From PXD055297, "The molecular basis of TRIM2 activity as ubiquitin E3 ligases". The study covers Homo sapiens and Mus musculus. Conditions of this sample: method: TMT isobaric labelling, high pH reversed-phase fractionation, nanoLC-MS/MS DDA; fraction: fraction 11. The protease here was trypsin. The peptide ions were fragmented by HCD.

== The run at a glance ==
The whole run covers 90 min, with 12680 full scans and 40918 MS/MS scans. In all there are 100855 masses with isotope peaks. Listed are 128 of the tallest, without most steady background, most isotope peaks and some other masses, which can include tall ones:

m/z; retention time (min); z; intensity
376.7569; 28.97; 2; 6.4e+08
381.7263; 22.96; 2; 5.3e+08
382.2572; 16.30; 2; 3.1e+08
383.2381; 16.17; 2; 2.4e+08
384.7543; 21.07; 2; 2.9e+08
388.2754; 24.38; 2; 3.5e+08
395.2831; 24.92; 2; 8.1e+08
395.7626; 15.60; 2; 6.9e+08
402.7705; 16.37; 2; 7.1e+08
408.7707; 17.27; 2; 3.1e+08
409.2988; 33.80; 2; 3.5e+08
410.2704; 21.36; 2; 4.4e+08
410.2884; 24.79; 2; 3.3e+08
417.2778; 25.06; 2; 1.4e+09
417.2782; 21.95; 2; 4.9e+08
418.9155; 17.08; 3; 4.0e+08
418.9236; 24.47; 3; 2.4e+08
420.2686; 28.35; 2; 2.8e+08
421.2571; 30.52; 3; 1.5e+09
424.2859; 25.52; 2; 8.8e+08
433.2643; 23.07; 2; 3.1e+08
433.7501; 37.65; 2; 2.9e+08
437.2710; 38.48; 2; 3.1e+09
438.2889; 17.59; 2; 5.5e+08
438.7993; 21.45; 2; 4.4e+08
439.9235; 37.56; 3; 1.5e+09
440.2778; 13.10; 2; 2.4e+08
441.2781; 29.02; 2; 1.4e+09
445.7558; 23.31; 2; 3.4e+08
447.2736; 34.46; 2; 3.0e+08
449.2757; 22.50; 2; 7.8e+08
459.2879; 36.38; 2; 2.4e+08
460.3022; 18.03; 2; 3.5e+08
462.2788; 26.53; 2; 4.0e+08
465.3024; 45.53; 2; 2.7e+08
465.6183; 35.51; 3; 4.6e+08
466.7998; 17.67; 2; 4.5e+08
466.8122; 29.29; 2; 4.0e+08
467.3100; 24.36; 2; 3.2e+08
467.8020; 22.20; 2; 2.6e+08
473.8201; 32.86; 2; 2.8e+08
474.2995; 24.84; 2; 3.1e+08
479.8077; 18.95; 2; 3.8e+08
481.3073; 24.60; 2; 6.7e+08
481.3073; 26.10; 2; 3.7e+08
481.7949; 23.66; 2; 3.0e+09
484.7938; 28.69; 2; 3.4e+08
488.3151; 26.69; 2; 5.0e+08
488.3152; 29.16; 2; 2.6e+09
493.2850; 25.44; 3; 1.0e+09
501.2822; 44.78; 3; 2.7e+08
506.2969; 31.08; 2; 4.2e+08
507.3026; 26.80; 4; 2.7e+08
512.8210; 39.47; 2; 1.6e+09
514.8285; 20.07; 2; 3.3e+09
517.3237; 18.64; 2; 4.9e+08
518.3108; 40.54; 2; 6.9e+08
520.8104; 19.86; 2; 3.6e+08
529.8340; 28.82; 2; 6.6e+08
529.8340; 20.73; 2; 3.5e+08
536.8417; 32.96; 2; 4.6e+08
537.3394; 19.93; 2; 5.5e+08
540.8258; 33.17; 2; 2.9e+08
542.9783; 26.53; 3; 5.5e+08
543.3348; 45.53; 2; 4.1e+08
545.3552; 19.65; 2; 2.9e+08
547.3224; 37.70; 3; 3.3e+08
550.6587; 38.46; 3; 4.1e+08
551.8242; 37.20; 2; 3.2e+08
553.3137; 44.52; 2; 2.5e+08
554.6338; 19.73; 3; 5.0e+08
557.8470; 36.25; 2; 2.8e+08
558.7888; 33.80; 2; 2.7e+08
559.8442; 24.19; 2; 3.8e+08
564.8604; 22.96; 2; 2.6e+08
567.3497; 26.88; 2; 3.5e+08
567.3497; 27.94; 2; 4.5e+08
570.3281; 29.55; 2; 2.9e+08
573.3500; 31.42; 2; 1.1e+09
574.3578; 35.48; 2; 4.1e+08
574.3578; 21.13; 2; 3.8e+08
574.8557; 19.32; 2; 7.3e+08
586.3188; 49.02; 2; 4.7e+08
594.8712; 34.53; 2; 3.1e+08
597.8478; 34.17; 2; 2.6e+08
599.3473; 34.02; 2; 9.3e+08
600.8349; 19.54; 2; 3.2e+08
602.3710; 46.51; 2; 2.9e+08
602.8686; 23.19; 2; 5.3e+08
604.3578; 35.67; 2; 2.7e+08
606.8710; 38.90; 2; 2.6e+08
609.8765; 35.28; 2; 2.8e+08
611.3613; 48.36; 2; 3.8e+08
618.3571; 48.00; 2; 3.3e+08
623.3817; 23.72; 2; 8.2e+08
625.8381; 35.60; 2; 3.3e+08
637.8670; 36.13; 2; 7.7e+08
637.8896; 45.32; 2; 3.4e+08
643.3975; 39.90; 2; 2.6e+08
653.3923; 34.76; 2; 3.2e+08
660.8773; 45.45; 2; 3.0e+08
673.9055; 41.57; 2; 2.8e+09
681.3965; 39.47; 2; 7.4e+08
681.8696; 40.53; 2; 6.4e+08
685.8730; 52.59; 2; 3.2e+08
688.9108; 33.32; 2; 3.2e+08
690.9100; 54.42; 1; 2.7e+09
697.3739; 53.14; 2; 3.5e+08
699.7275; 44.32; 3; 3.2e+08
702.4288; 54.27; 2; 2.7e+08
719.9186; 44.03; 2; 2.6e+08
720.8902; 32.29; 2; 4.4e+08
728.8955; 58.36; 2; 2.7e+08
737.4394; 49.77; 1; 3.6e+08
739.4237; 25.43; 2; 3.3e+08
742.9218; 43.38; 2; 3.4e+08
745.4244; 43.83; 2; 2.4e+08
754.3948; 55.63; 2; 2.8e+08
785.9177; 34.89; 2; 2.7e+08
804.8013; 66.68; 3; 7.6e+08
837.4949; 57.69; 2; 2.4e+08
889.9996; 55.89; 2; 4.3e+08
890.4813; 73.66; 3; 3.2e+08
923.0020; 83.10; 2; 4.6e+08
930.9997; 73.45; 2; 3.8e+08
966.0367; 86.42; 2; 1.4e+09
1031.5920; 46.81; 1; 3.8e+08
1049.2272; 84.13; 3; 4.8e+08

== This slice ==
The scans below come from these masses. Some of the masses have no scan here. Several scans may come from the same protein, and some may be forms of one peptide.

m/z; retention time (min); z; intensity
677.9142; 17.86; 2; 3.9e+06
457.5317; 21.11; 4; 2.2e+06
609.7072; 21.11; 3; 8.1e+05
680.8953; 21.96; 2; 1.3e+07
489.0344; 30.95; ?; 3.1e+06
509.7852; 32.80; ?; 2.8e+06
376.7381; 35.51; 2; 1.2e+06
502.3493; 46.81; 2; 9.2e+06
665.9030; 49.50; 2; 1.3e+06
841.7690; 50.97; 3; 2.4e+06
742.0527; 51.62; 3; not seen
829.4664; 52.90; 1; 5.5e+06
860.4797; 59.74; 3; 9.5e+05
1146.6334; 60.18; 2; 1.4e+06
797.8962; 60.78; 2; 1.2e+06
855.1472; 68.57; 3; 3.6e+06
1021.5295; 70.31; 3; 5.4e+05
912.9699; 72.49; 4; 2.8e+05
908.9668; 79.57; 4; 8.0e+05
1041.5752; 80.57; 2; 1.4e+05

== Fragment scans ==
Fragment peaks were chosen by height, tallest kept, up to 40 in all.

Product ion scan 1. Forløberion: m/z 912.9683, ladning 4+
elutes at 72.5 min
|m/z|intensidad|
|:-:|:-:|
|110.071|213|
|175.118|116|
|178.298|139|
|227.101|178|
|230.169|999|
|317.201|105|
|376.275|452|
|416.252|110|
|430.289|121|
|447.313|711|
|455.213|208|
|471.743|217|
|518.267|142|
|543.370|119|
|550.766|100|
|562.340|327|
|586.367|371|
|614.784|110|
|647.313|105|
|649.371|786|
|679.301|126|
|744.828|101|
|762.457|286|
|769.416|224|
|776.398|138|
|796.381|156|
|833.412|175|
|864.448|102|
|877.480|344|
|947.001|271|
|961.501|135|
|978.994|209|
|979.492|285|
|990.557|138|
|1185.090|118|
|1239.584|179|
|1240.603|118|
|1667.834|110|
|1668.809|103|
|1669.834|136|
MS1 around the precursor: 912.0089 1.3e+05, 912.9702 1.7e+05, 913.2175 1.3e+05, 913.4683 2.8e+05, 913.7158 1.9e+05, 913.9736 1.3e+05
Peaks accounted for:
| m/z | ion |
|---|---|
| 376.275 | y1 |
| 447.313 | y2 |
| 562.340 | y3 |
| 649.371 | y4 |
| 762.457 | y5 |
| 877.480 | y6 |
| 990.557 | y7 |
| 416.252 | b1 |
| 776.398 | b4 |
| 833.412 | b5 |
| 614.784 | b8++ |
| 679.301 | b9++ |
| 978.994 | b12++ |
| 430.289 | y2-NH3 |
| 769.416 | b5-CH4SO |
| 227.101 | internal EP |
| 455.213 | internal PELD |
| 110.071 | imm. H |
| 230.169 | cleaved tag |
| 979.492 | b12++ M+1 |
ID: (tmt)-WM(ox)NVGHEEEELK(tmt)PYSEPELDLSDAK(tmt), probability 0.99
From: Serine/threonine-protein kinase MARK1 (Mark1, Q8VHJ5)

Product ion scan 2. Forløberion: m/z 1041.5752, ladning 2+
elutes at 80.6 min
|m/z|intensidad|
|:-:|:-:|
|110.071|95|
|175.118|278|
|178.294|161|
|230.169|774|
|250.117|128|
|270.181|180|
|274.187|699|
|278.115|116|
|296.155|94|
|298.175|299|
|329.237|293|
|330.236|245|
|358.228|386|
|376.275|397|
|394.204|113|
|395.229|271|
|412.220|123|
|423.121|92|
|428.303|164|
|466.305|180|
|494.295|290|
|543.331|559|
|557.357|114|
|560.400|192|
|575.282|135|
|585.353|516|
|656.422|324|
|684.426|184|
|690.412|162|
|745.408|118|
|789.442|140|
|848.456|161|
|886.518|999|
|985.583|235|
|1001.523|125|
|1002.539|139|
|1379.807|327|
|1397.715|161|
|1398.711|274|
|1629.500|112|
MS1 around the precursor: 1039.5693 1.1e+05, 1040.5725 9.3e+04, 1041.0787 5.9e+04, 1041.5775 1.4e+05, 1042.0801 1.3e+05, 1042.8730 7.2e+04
Peaks accounted for:
| m/z | ion |
|---|---|
| 175.118 | y1 |
| 274.187 | y2 |
| 1001.523 | y9 |
| 1397.715 | y13 |
| 358.228 | b1 |
| 585.353 | b3 |
| 684.426 | b4 |
| 1379.807 | b11 |
| 330.236 | a1 |
| 557.357 | a3 |
| 298.175 | internal VTP |
| 230.169 | cleaved tag |
| 1398.711 | y13 M+1 |
ID: (tmt)-QINVPALDTVVTPDDVR as its M+1 isotope, probability 0.90
From: Zinc finger, C3H1-type containing (Zfc3h1, B2RT41)

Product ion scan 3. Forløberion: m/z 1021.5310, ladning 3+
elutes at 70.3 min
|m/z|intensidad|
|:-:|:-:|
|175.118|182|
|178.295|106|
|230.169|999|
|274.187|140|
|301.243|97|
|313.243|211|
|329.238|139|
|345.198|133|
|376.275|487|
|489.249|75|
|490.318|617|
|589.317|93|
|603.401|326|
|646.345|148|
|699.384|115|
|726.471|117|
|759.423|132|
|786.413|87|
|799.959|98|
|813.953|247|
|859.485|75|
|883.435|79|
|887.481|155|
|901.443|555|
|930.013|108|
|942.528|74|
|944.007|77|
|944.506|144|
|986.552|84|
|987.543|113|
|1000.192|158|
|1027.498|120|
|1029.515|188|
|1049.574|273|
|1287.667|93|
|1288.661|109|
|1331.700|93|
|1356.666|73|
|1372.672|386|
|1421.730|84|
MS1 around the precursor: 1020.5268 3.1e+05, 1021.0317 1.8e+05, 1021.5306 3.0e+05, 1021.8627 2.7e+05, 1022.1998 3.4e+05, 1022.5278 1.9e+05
Peaks accounted for:
| m/z | ion |
|---|---|
| 175.118 | y1 |
| 274.187 | y2 |
| 1029.515 | y9 |
| 1287.667 | y21++ |
| 345.198 | b1 |
| 489.249 | b3 |
| 699.384 | b5 |
| 786.413 | b6 |
| 901.443 | b7 |
| 813.953 | b12++ |
| 944.007 | b14++ |
| 1372.672 | y12-CH4SO |
| 883.435 | b7-H2O |
| 1000.192 | prec-CH4SO+++ |
| 726.471 | internal PITGK(tmt) |
| 230.169 | cleaved tag |
| 944.506 | b14++ M+1 |
ID: (tmt)-DSGPLSDPITGK(tmt)PYM(ox)PLSEAEEVR, probability 0.90
From: ATP-dependent RNA helicase DHX30 (Dhx30, Q99PU8)

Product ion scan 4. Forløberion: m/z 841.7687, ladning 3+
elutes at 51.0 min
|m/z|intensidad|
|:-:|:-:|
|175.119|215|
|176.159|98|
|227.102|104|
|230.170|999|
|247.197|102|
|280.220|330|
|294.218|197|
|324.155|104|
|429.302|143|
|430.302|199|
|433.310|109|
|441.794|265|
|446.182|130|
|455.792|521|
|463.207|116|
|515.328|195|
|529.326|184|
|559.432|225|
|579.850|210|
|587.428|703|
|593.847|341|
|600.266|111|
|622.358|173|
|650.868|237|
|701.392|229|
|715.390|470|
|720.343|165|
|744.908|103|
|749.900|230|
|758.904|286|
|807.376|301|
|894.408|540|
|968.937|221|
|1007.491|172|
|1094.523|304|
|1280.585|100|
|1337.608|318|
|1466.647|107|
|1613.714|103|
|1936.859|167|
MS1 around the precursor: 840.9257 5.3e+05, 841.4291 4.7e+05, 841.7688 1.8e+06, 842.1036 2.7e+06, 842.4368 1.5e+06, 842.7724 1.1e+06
Peaks accounted for:
| m/z | ion |
|---|---|
| 175.119 | y1 |
| 463.207 | y3 |
| 720.343 | y6 |
| 807.376 | y7 |
| 894.408 | y8 |
| 1007.491 | y9 |
| 1094.523 | y10 |
| 1280.585 | y12 |
| 1337.608 | y13 |
| 1466.647 | y14 |
| 1613.714 | y15 |
| 1936.859 | y18 |
| 968.937 | y18++ |
| 587.428 | b1 |
| 294.218 | b1++ |
| 455.792 | b4++ |
| 529.326 | b5++ |
| 593.847 | b6++ |
| 622.358 | b7++ |
| 650.868 | b8++ |
| 715.390 | b9++ |
| 758.904 | b10++ |
| 446.182 | y3-NH3 |
| 749.900 | b10-H2O++ |
| 559.432 | a1 |
| 227.102 | internal PE |
| 324.155 | internal PPE |
| 600.266 | internal PPEFE |
| 230.170 | cleaved tag |
ID: (tmt)-K(tmt)PPEFEGGESLSSGSLC(cam)QR, probability 0.99
From: Serine/threonine-protein kinase MARK1 (Mark1, Q8VHJ5)

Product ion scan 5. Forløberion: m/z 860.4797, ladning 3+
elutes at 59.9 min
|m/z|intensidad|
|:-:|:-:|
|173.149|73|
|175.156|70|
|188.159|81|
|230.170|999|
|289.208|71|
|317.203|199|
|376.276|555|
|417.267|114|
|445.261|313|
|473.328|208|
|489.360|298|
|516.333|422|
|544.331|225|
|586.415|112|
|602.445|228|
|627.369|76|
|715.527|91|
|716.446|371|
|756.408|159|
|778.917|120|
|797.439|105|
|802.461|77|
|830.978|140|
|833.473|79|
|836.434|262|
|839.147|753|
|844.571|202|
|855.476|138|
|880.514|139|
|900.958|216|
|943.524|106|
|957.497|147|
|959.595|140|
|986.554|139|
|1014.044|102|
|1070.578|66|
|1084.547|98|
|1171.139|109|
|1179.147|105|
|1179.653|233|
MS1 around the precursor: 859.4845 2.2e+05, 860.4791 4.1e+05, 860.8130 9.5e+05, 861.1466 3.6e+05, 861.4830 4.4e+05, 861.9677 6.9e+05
Peaks accounted for:
| m/z | ion |
|---|---|
| 376.276 | y1 |
| 489.360 | y2 |
| 602.445 | y3 |
| 715.527 | y4 |
| 844.571 | y5 |
| 959.595 | y6 |
| 716.446 | y8++ |
| 830.978 | y11++ |
| 880.514 | y12++ |
| 317.203 | b1 |
| 445.261 | b2 |
| 544.331 | b3 |
| 627.369 | b4-CH4SO |
| 756.408 | b5-CH4SO |
| 855.476 | b6-CH4SO |
| 1084.547 | b9-CH4SO |
| 289.208 | a1 |
| 417.267 | a2 |
| 516.333 | a3 |
| 839.147 | prec-CH4SO+++ |
| 230.170 | cleaved tag |
ID: (tmt)-SQVM(ox)EVGGDK(tmt)DDEIILK(tmt), probability 0.99
From: MKI67 FHA domain-interacting nucleolar phosphoprotein (Nifk, Q91VE6)

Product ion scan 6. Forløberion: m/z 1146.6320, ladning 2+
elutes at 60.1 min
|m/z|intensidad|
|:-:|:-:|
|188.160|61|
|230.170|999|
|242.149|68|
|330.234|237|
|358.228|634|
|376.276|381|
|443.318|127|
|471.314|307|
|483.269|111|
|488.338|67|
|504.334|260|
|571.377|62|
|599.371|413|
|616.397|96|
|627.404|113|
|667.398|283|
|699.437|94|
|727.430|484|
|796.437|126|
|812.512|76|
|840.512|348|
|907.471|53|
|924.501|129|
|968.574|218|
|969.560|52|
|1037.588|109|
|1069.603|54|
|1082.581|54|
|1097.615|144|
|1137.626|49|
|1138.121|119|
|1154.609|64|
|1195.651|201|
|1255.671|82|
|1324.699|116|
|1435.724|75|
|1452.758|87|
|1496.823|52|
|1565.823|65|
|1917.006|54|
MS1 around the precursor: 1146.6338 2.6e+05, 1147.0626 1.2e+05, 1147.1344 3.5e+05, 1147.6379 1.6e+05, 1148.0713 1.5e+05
Peaks accounted for:
| m/z | ion |
|---|---|
| 376.276 | y1 |
| 504.334 | y2 |
| 667.398 | y3 |
| 796.437 | y4 |
| 924.501 | y5 |
| 1037.588 | y6 |
| 1195.651 | y8 |
| 1324.699 | y9 |
| 1452.758 | y10 |
| 1565.823 | y11 |
| 358.228 | b1 |
| 471.314 | b2 |
| 599.371 | b3 |
| 727.430 | b4 |
| 840.512 | b5 |
| 968.574 | b6 |
| 1097.615 | b7 |
| 1255.671 | b9 |
| 1496.823 | b11 |
| 1917.006 | b14 |
| 907.471 | y5-NH3 |
| 1435.724 | y10-NH3 |
| 330.234 | a1 |
| 443.318 | a2 |
| 571.377 | a3 |
| 699.437 | a4 |
| 1137.626 | prec-H2O++ |
| 1138.121 | prec-NH3++ |
| 242.149 | internal LQ |
| 230.170 | cleaved tag |
ID: (tmt)-QLQQLQEGTLQEYQK(tmt), probability 0.99
From: Sin3 histone deacetylase corepressor complex component SDS3 (Suds3, Q8BR65)

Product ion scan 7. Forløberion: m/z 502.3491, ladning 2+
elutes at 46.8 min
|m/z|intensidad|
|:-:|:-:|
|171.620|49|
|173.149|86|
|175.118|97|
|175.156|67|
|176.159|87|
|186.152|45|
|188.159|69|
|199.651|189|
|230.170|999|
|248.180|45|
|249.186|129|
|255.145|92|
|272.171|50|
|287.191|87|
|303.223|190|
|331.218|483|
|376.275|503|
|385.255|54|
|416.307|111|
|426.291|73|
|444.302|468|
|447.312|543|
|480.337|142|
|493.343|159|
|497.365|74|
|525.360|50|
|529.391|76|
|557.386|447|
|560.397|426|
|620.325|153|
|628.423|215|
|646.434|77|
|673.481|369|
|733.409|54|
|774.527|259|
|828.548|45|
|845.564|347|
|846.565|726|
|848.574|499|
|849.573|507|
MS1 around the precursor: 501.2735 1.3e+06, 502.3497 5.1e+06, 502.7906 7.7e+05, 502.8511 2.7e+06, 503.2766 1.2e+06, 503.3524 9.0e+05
Peaks accounted for: none
ID: unidentified

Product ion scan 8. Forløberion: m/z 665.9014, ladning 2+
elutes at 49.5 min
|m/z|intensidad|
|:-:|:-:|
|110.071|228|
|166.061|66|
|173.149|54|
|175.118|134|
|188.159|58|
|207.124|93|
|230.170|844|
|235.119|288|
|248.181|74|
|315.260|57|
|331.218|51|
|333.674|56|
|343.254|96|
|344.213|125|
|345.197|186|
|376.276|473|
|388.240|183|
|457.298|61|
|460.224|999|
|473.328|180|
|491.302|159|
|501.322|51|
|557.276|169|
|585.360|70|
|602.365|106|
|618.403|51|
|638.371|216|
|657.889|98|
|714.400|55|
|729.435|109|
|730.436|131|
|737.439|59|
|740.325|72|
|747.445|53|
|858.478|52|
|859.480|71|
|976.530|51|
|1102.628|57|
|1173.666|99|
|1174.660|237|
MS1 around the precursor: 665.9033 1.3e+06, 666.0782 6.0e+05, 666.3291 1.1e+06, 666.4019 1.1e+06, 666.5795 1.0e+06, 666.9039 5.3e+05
Peaks accounted for:
| m/z | ion |
|---|---|
| 376.276 | y1 |
| 473.328 | y2 |
| 602.365 | y3 |
| 343.254 | b1 |
| 501.322 | b3 |
| 729.435 | b5 |
| 858.478 | b6 |
| 315.260 | a1 |
| 230.170 | cleaved tag |
ID: (tmt)-LGTIDEPK(tmt), probability 0.90; (tmt)-LLESGEPK(tmt), probability 0.05
From: X-linked retinitis pigmentosa GTPase regulator (Rpgr, Q9R0X5)

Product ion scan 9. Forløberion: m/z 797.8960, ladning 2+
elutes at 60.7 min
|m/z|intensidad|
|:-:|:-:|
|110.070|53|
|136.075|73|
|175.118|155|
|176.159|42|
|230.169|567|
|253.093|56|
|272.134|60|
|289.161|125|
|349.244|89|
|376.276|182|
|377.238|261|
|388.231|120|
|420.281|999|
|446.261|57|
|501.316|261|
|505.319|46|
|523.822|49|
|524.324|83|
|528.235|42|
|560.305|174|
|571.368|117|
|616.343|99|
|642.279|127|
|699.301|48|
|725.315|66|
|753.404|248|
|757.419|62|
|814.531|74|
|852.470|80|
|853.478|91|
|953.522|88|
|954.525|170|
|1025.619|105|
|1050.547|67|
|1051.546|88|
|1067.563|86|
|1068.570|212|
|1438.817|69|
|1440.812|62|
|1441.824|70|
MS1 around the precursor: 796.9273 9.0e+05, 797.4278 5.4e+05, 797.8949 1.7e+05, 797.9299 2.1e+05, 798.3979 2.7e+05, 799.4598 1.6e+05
Peaks accounted for:
| m/z | ion |
|---|---|
| 175.118 | y1 |
| 289.161 | y2 |
| 388.231 | y3 |
| 501.316 | y4 |
| 616.343 | y5 |
| 753.404 | y6 |
| 852.470 | y7 |
| 953.522 | y8 |
| 1067.563 | y9 |
| 377.238 | b1 |
| 528.235 | b2 |
| 642.279 | b3 |
| 272.134 | y2-NH3 |
| 1050.547 | y9-NH3 |
| 725.315 | b4-H2O |
| 349.244 | a1 |
| 110.070 | imm. H |
| 230.169 | cleaved tag |
ID: (tmt)-FC(triox)NTVHDIVNR, probability 0.90
From: Cleavage and polyadenylation specificity factor subunit 3 (Cpsf3, Q9QXK7)

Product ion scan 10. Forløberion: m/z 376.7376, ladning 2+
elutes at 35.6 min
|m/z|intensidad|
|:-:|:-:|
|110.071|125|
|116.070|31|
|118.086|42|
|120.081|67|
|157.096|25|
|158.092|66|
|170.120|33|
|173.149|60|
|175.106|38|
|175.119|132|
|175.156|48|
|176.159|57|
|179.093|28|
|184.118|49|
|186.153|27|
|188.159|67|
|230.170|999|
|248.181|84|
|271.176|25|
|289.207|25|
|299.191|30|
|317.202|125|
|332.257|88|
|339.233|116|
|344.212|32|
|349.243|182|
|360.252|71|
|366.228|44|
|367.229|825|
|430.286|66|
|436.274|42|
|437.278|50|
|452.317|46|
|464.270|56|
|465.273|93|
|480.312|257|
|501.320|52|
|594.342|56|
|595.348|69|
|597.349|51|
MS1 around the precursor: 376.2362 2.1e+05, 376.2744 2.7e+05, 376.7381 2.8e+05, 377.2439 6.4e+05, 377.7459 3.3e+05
Peaks accounted for: none
ID: no peptide assigned

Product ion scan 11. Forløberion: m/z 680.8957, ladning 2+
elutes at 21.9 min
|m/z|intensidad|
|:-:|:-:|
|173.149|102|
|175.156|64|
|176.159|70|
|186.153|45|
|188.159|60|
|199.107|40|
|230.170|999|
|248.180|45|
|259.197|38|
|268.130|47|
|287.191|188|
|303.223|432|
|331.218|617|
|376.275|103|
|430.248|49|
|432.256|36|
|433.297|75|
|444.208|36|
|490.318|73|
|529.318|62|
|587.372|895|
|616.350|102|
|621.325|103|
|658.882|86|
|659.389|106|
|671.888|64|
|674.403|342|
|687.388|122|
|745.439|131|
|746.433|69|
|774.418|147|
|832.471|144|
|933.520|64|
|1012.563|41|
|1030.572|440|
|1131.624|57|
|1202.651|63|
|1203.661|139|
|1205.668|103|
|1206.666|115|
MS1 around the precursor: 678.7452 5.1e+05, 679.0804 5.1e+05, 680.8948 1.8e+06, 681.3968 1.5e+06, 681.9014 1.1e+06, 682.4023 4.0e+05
Peaks accounted for:
| m/z | ion |
|---|---|
| 376.275 | y1 |
| 433.297 | y2 |
| 490.318 | y3 |
| 587.372 | y4 |
| 674.403 | y5 |
| 745.439 | y6 |
| 832.471 | y7 |
| 933.520 | y8 |
| 1030.572 | y9 |
| 331.218 | b1 |
| 529.318 | b3 |
| 616.350 | b4 |
| 687.388 | b5 |
| 774.418 | b6 |
| 1012.563 | y9-H2O |
| 303.223 | a1 |
| 659.389 | a5 |
| 671.888 | prec-H2O++ |
| 199.107 | internal PT |
| 444.208 | internal PTSAS |
| 230.170 | cleaved tag |
ID: (tmt)-TPTSASPGGK(tmt), probability 0.99
From: MKI67 FHA domain-interacting nucleolar phosphoprotein (Nifk, Q91VE6)

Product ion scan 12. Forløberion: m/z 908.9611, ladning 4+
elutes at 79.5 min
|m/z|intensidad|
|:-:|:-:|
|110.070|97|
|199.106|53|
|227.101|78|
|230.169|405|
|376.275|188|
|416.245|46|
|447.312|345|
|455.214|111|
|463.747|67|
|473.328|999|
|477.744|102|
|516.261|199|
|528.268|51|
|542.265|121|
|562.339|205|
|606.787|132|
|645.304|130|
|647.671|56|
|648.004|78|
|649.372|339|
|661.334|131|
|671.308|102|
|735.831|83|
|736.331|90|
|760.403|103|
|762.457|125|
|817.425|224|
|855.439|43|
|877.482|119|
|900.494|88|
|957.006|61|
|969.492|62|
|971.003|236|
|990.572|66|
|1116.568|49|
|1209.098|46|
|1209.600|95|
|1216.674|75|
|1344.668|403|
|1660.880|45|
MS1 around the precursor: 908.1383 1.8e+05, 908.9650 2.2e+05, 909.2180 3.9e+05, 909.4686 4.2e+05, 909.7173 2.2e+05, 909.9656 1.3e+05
Compared with scan 1, the neutral mass is about 16.03 Da lighter. Recurring here: scan 1's b1, y1, y2, y3, y4, y5, y6 and y7.
Peaks accounted for:
| m/z | ion |
|---|---|
| 376.275 | y1 |
| 447.312 | y2 |
| 562.339 | y3 |
| 649.372 | y4 |
| 762.457 | y5 |
| 877.482 | y6 |
| 990.572 | y7 |
| 1216.674 | y9 |
| 416.245 | b1 |
| 661.334 | b3 |
| 760.403 | b4 |
| 817.425 | b5 |
| 477.744 | b6++ |
| 542.265 | b7++ |
| 606.787 | b8++ |
| 671.308 | b9++ |
| 735.831 | b10++ |
| 971.003 | b12++ |
| 647.671 | b12+++ |
| 1209.098 | b16++ |
| 227.101 | internal EP |
| 455.214 | internal PELD |
| 110.070 | imm. H |
| 230.169 | cleaved tag |
| 648.004 | b12+++ M+1 |
| 736.331 | b10++ M+1 |
| 1209.600 | b16++ M+1 |
ID: (tmt)-WMNVGHEEEELK(tmt)PYSEPELDLSDAK(tmt), probability 0.99
From: Serine/threonine-protein kinase MARK1 (Mark1, Q8VHJ5)

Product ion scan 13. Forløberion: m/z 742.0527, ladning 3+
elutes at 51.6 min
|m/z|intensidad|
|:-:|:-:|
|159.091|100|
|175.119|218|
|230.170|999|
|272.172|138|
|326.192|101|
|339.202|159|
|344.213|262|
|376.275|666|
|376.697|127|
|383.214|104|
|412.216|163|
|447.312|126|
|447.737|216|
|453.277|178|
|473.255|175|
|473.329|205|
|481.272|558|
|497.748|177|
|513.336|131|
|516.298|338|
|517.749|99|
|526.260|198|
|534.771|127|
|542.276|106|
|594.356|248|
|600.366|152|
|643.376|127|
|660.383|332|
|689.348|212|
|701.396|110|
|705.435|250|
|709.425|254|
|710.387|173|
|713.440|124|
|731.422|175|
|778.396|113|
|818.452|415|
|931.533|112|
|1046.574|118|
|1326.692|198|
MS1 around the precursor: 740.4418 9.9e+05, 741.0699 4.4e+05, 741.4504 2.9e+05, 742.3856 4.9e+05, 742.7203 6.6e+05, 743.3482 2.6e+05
Peaks accounted for:
| m/z | ion |
|---|---|
| 175.119 | y1 |
| 660.383 | y5 |
| 731.422 | y6 |
| 818.452 | y7 |
| 931.533 | y8 |
| 344.213 | b1 |
| 481.272 | b2 |
| 594.356 | b3 |
| 326.192 | b4++ |
| 383.214 | b5++ |
| 497.748 | b7++ |
| 526.260 | b8++ |
| 517.749 | b8-NH3++ |
| 453.277 | a2 |
| 339.202 | internal PLQ |
| 230.170 | cleaved tag |
ID: (tmt)-NHLGNNDGQNLSAPLQFR, probability 0.99
From: Inositol-3-phosphate synthase 1 (Isyna1, Q9JHU9)

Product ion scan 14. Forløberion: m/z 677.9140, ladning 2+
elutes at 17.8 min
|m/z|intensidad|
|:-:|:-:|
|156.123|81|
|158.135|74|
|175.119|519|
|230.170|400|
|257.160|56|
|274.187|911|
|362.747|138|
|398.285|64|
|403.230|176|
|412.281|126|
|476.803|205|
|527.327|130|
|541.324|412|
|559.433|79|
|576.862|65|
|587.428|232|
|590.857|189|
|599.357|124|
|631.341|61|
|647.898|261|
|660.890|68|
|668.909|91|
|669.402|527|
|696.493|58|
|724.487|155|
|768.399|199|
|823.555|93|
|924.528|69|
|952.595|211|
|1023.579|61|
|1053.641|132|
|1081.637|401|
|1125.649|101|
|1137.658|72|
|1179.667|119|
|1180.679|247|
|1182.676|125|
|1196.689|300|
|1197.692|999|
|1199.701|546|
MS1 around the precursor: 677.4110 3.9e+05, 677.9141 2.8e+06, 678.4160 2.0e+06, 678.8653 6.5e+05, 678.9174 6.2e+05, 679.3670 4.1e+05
Peaks accounted for:
| m/z | ion |
|---|---|
| 175.119 | y1 |
| 274.187 | y2 |
| 403.230 | y3 |
| 631.341 | y5 |
| 768.399 | y6 |
| 587.428 | b1 |
| 724.487 | b2 |
| 823.555 | b3 |
| 952.595 | b4 |
| 476.803 | b4++ |
| 1081.637 | b5 |
| 541.324 | b5++ |
| 590.857 | b6++ |
| 257.160 | y2-NH3 |
| 559.433 | a1 |
| 696.493 | a2 |
| 1053.641 | a5 |
| 668.909 | prec-H2O++ |
| 669.402 | prec-NH3++ |
| 230.170 | cleaved tag |
ID: (tmt)-K(tmt)HVEEVR, probability 0.99
From: Stathmin (Stmn1, P54227)

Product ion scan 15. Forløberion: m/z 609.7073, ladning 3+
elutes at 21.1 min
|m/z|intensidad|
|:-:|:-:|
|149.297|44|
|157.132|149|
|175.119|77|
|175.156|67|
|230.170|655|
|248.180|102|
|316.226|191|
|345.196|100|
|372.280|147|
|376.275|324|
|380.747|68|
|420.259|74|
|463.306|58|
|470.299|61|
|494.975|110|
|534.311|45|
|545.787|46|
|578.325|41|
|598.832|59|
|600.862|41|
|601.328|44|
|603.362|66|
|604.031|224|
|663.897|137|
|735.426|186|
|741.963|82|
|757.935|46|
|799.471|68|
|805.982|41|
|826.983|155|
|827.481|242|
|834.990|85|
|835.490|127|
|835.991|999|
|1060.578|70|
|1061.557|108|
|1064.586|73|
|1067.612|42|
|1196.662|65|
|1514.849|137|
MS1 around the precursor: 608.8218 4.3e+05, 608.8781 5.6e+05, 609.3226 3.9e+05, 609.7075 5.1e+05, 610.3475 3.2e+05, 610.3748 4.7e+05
Peaks accounted for:
| m/z | ion |
|---|---|
| 376.275 | y1 |
| 316.226 | y3++ |
| 380.747 | y4++ |
| 741.963 | y8++ |
| 494.975 | y8+++ |
| 345.196 | b1 |
| 420.259 | b3++ |
| 1067.612 | b5 |
| 534.311 | b5++ |
| 1196.662 | b6 |
| 598.832 | b6++ |
| 604.031 | prec-NH3+++ |
| 230.170 | cleaved tag |
ID: (tmt)-DK(tmt)HVEEVRK(tmt), probability 0.99
From: Stathmin (Stmn1, P54227)

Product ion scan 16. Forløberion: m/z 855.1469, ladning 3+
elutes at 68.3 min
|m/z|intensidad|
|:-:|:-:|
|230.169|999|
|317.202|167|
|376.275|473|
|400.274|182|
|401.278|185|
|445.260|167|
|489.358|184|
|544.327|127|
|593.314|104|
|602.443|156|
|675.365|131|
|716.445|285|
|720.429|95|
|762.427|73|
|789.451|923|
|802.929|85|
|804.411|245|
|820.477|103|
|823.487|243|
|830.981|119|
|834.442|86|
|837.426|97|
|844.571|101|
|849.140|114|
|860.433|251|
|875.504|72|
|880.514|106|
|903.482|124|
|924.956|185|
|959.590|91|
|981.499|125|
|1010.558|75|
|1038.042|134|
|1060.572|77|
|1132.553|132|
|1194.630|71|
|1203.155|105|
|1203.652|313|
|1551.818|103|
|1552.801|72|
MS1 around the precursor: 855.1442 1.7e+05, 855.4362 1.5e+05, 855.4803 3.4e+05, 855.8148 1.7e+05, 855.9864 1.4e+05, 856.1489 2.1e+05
Against scan 5, the neutral mass is about 16.00 Da lighter. The peaks in common include that scan's y1, y2, y3, y5, y6, y8++, y11++ and y12++.
Peaks accounted for:
| m/z | ion |
|---|---|
| 376.275 | y1 |
| 489.358 | y2 |
| 602.443 | y3 |
| 844.571 | y5 |
| 959.590 | y6 |
| 716.445 | y8++ |
| 830.981 | y11++ |
| 880.514 | y12++ |
| 1010.558 | y14++ |
| 317.202 | b1 |
| 445.260 | b2 |
| 544.327 | b3 |
| 675.365 | b4 |
| 804.411 | b5 |
| 903.482 | b6 |
| 1132.553 | b9 |
| 802.929 | b11++ |
| 860.433 | b12++ |
| 924.956 | b13++ |
| 981.499 | b14++ |
| 1038.042 | b15++ |
| 849.140 | prec-H2O+++ |
| 230.169 | cleaved tag |
ID: (tmt)-SQVMEVGGDK(tmt)DDEIILK(tmt), probability 0.99
From: MKI67 FHA domain-interacting nucleolar phosphoprotein (Nifk, Q91VE6)

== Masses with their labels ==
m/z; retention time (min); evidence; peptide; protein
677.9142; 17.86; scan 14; (tmt)-K(tmt)HVEEVR; Stmn1
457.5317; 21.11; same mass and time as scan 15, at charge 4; (tmt)-DK(tmt)HVEEVRK(tmt); Stmn1
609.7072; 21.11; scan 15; (tmt)-DK(tmt)HVEEVRK(tmt); Stmn1
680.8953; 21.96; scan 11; (tmt)-TPTSASPGGK(tmt); Nifk
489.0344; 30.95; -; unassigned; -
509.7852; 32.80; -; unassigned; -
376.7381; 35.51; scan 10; unassigned; -
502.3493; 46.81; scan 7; unassigned; -
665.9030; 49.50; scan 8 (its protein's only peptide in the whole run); (tmt)-LGTIDEPK(tmt); Rpgr (rests on one peptide)
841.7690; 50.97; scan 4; (tmt)-K(tmt)PPEFEGGESLSSGSLC(cam)QR; Mark1
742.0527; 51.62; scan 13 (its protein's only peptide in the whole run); (tmt)-NHLGNNDGQNLSAPLQFR; Isyna1 (rests on one peptide)
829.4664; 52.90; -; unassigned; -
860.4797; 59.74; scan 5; (tmt)-SQVM(ox)EVGGDK(tmt)DDEIILK(tmt); Nifk
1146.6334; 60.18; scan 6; (tmt)-QLQQLQEGTLQEYQK(tmt); Suds3
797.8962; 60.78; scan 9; (tmt)-FC(triox)NTVHDIVNR; Cpsf3
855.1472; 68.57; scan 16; (tmt)-SQVMEVGGDK(tmt)DDEIILK(tmt); Nifk
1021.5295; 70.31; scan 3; (tmt)-DSGPLSDPITGK(tmt)PYM(ox)PLSEAEEVR; Dhx30
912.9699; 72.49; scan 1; (tmt)-WM(ox)NVGHEEEELK(tmt)PYSEPELDLSDAK(tmt); Mark1
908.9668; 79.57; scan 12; (tmt)-WMNVGHEEEELK(tmt)PYSEPELDLSDAK(tmt); Mark1
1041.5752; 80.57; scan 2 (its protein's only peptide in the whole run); (tmt)-QINVPALDTVVTPDDVR as its M+1 isotope; Zfc3h1 (rests on one peptide)

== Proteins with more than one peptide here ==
- Scans 1, 4 and 12: 2 peptides of Serine/threonine-protein kinase MARK1 (Mark1, Q8VHJ5). These scans cover residues 310-334 and 371-389 of its 795 residues.
- Scans 5, 11 and 16: 2 peptides of MKI67 FHA domain-interacting nucleolar phosphoprotein (Nifk, Q91VE6). These scans cover residues 270-286 and 299-308 of its 317 residues.
- Scans 14 and 15: 2 peptides of Stathmin (Stmn1, P54227). These scans cover residues 127-135 of its 149 residues.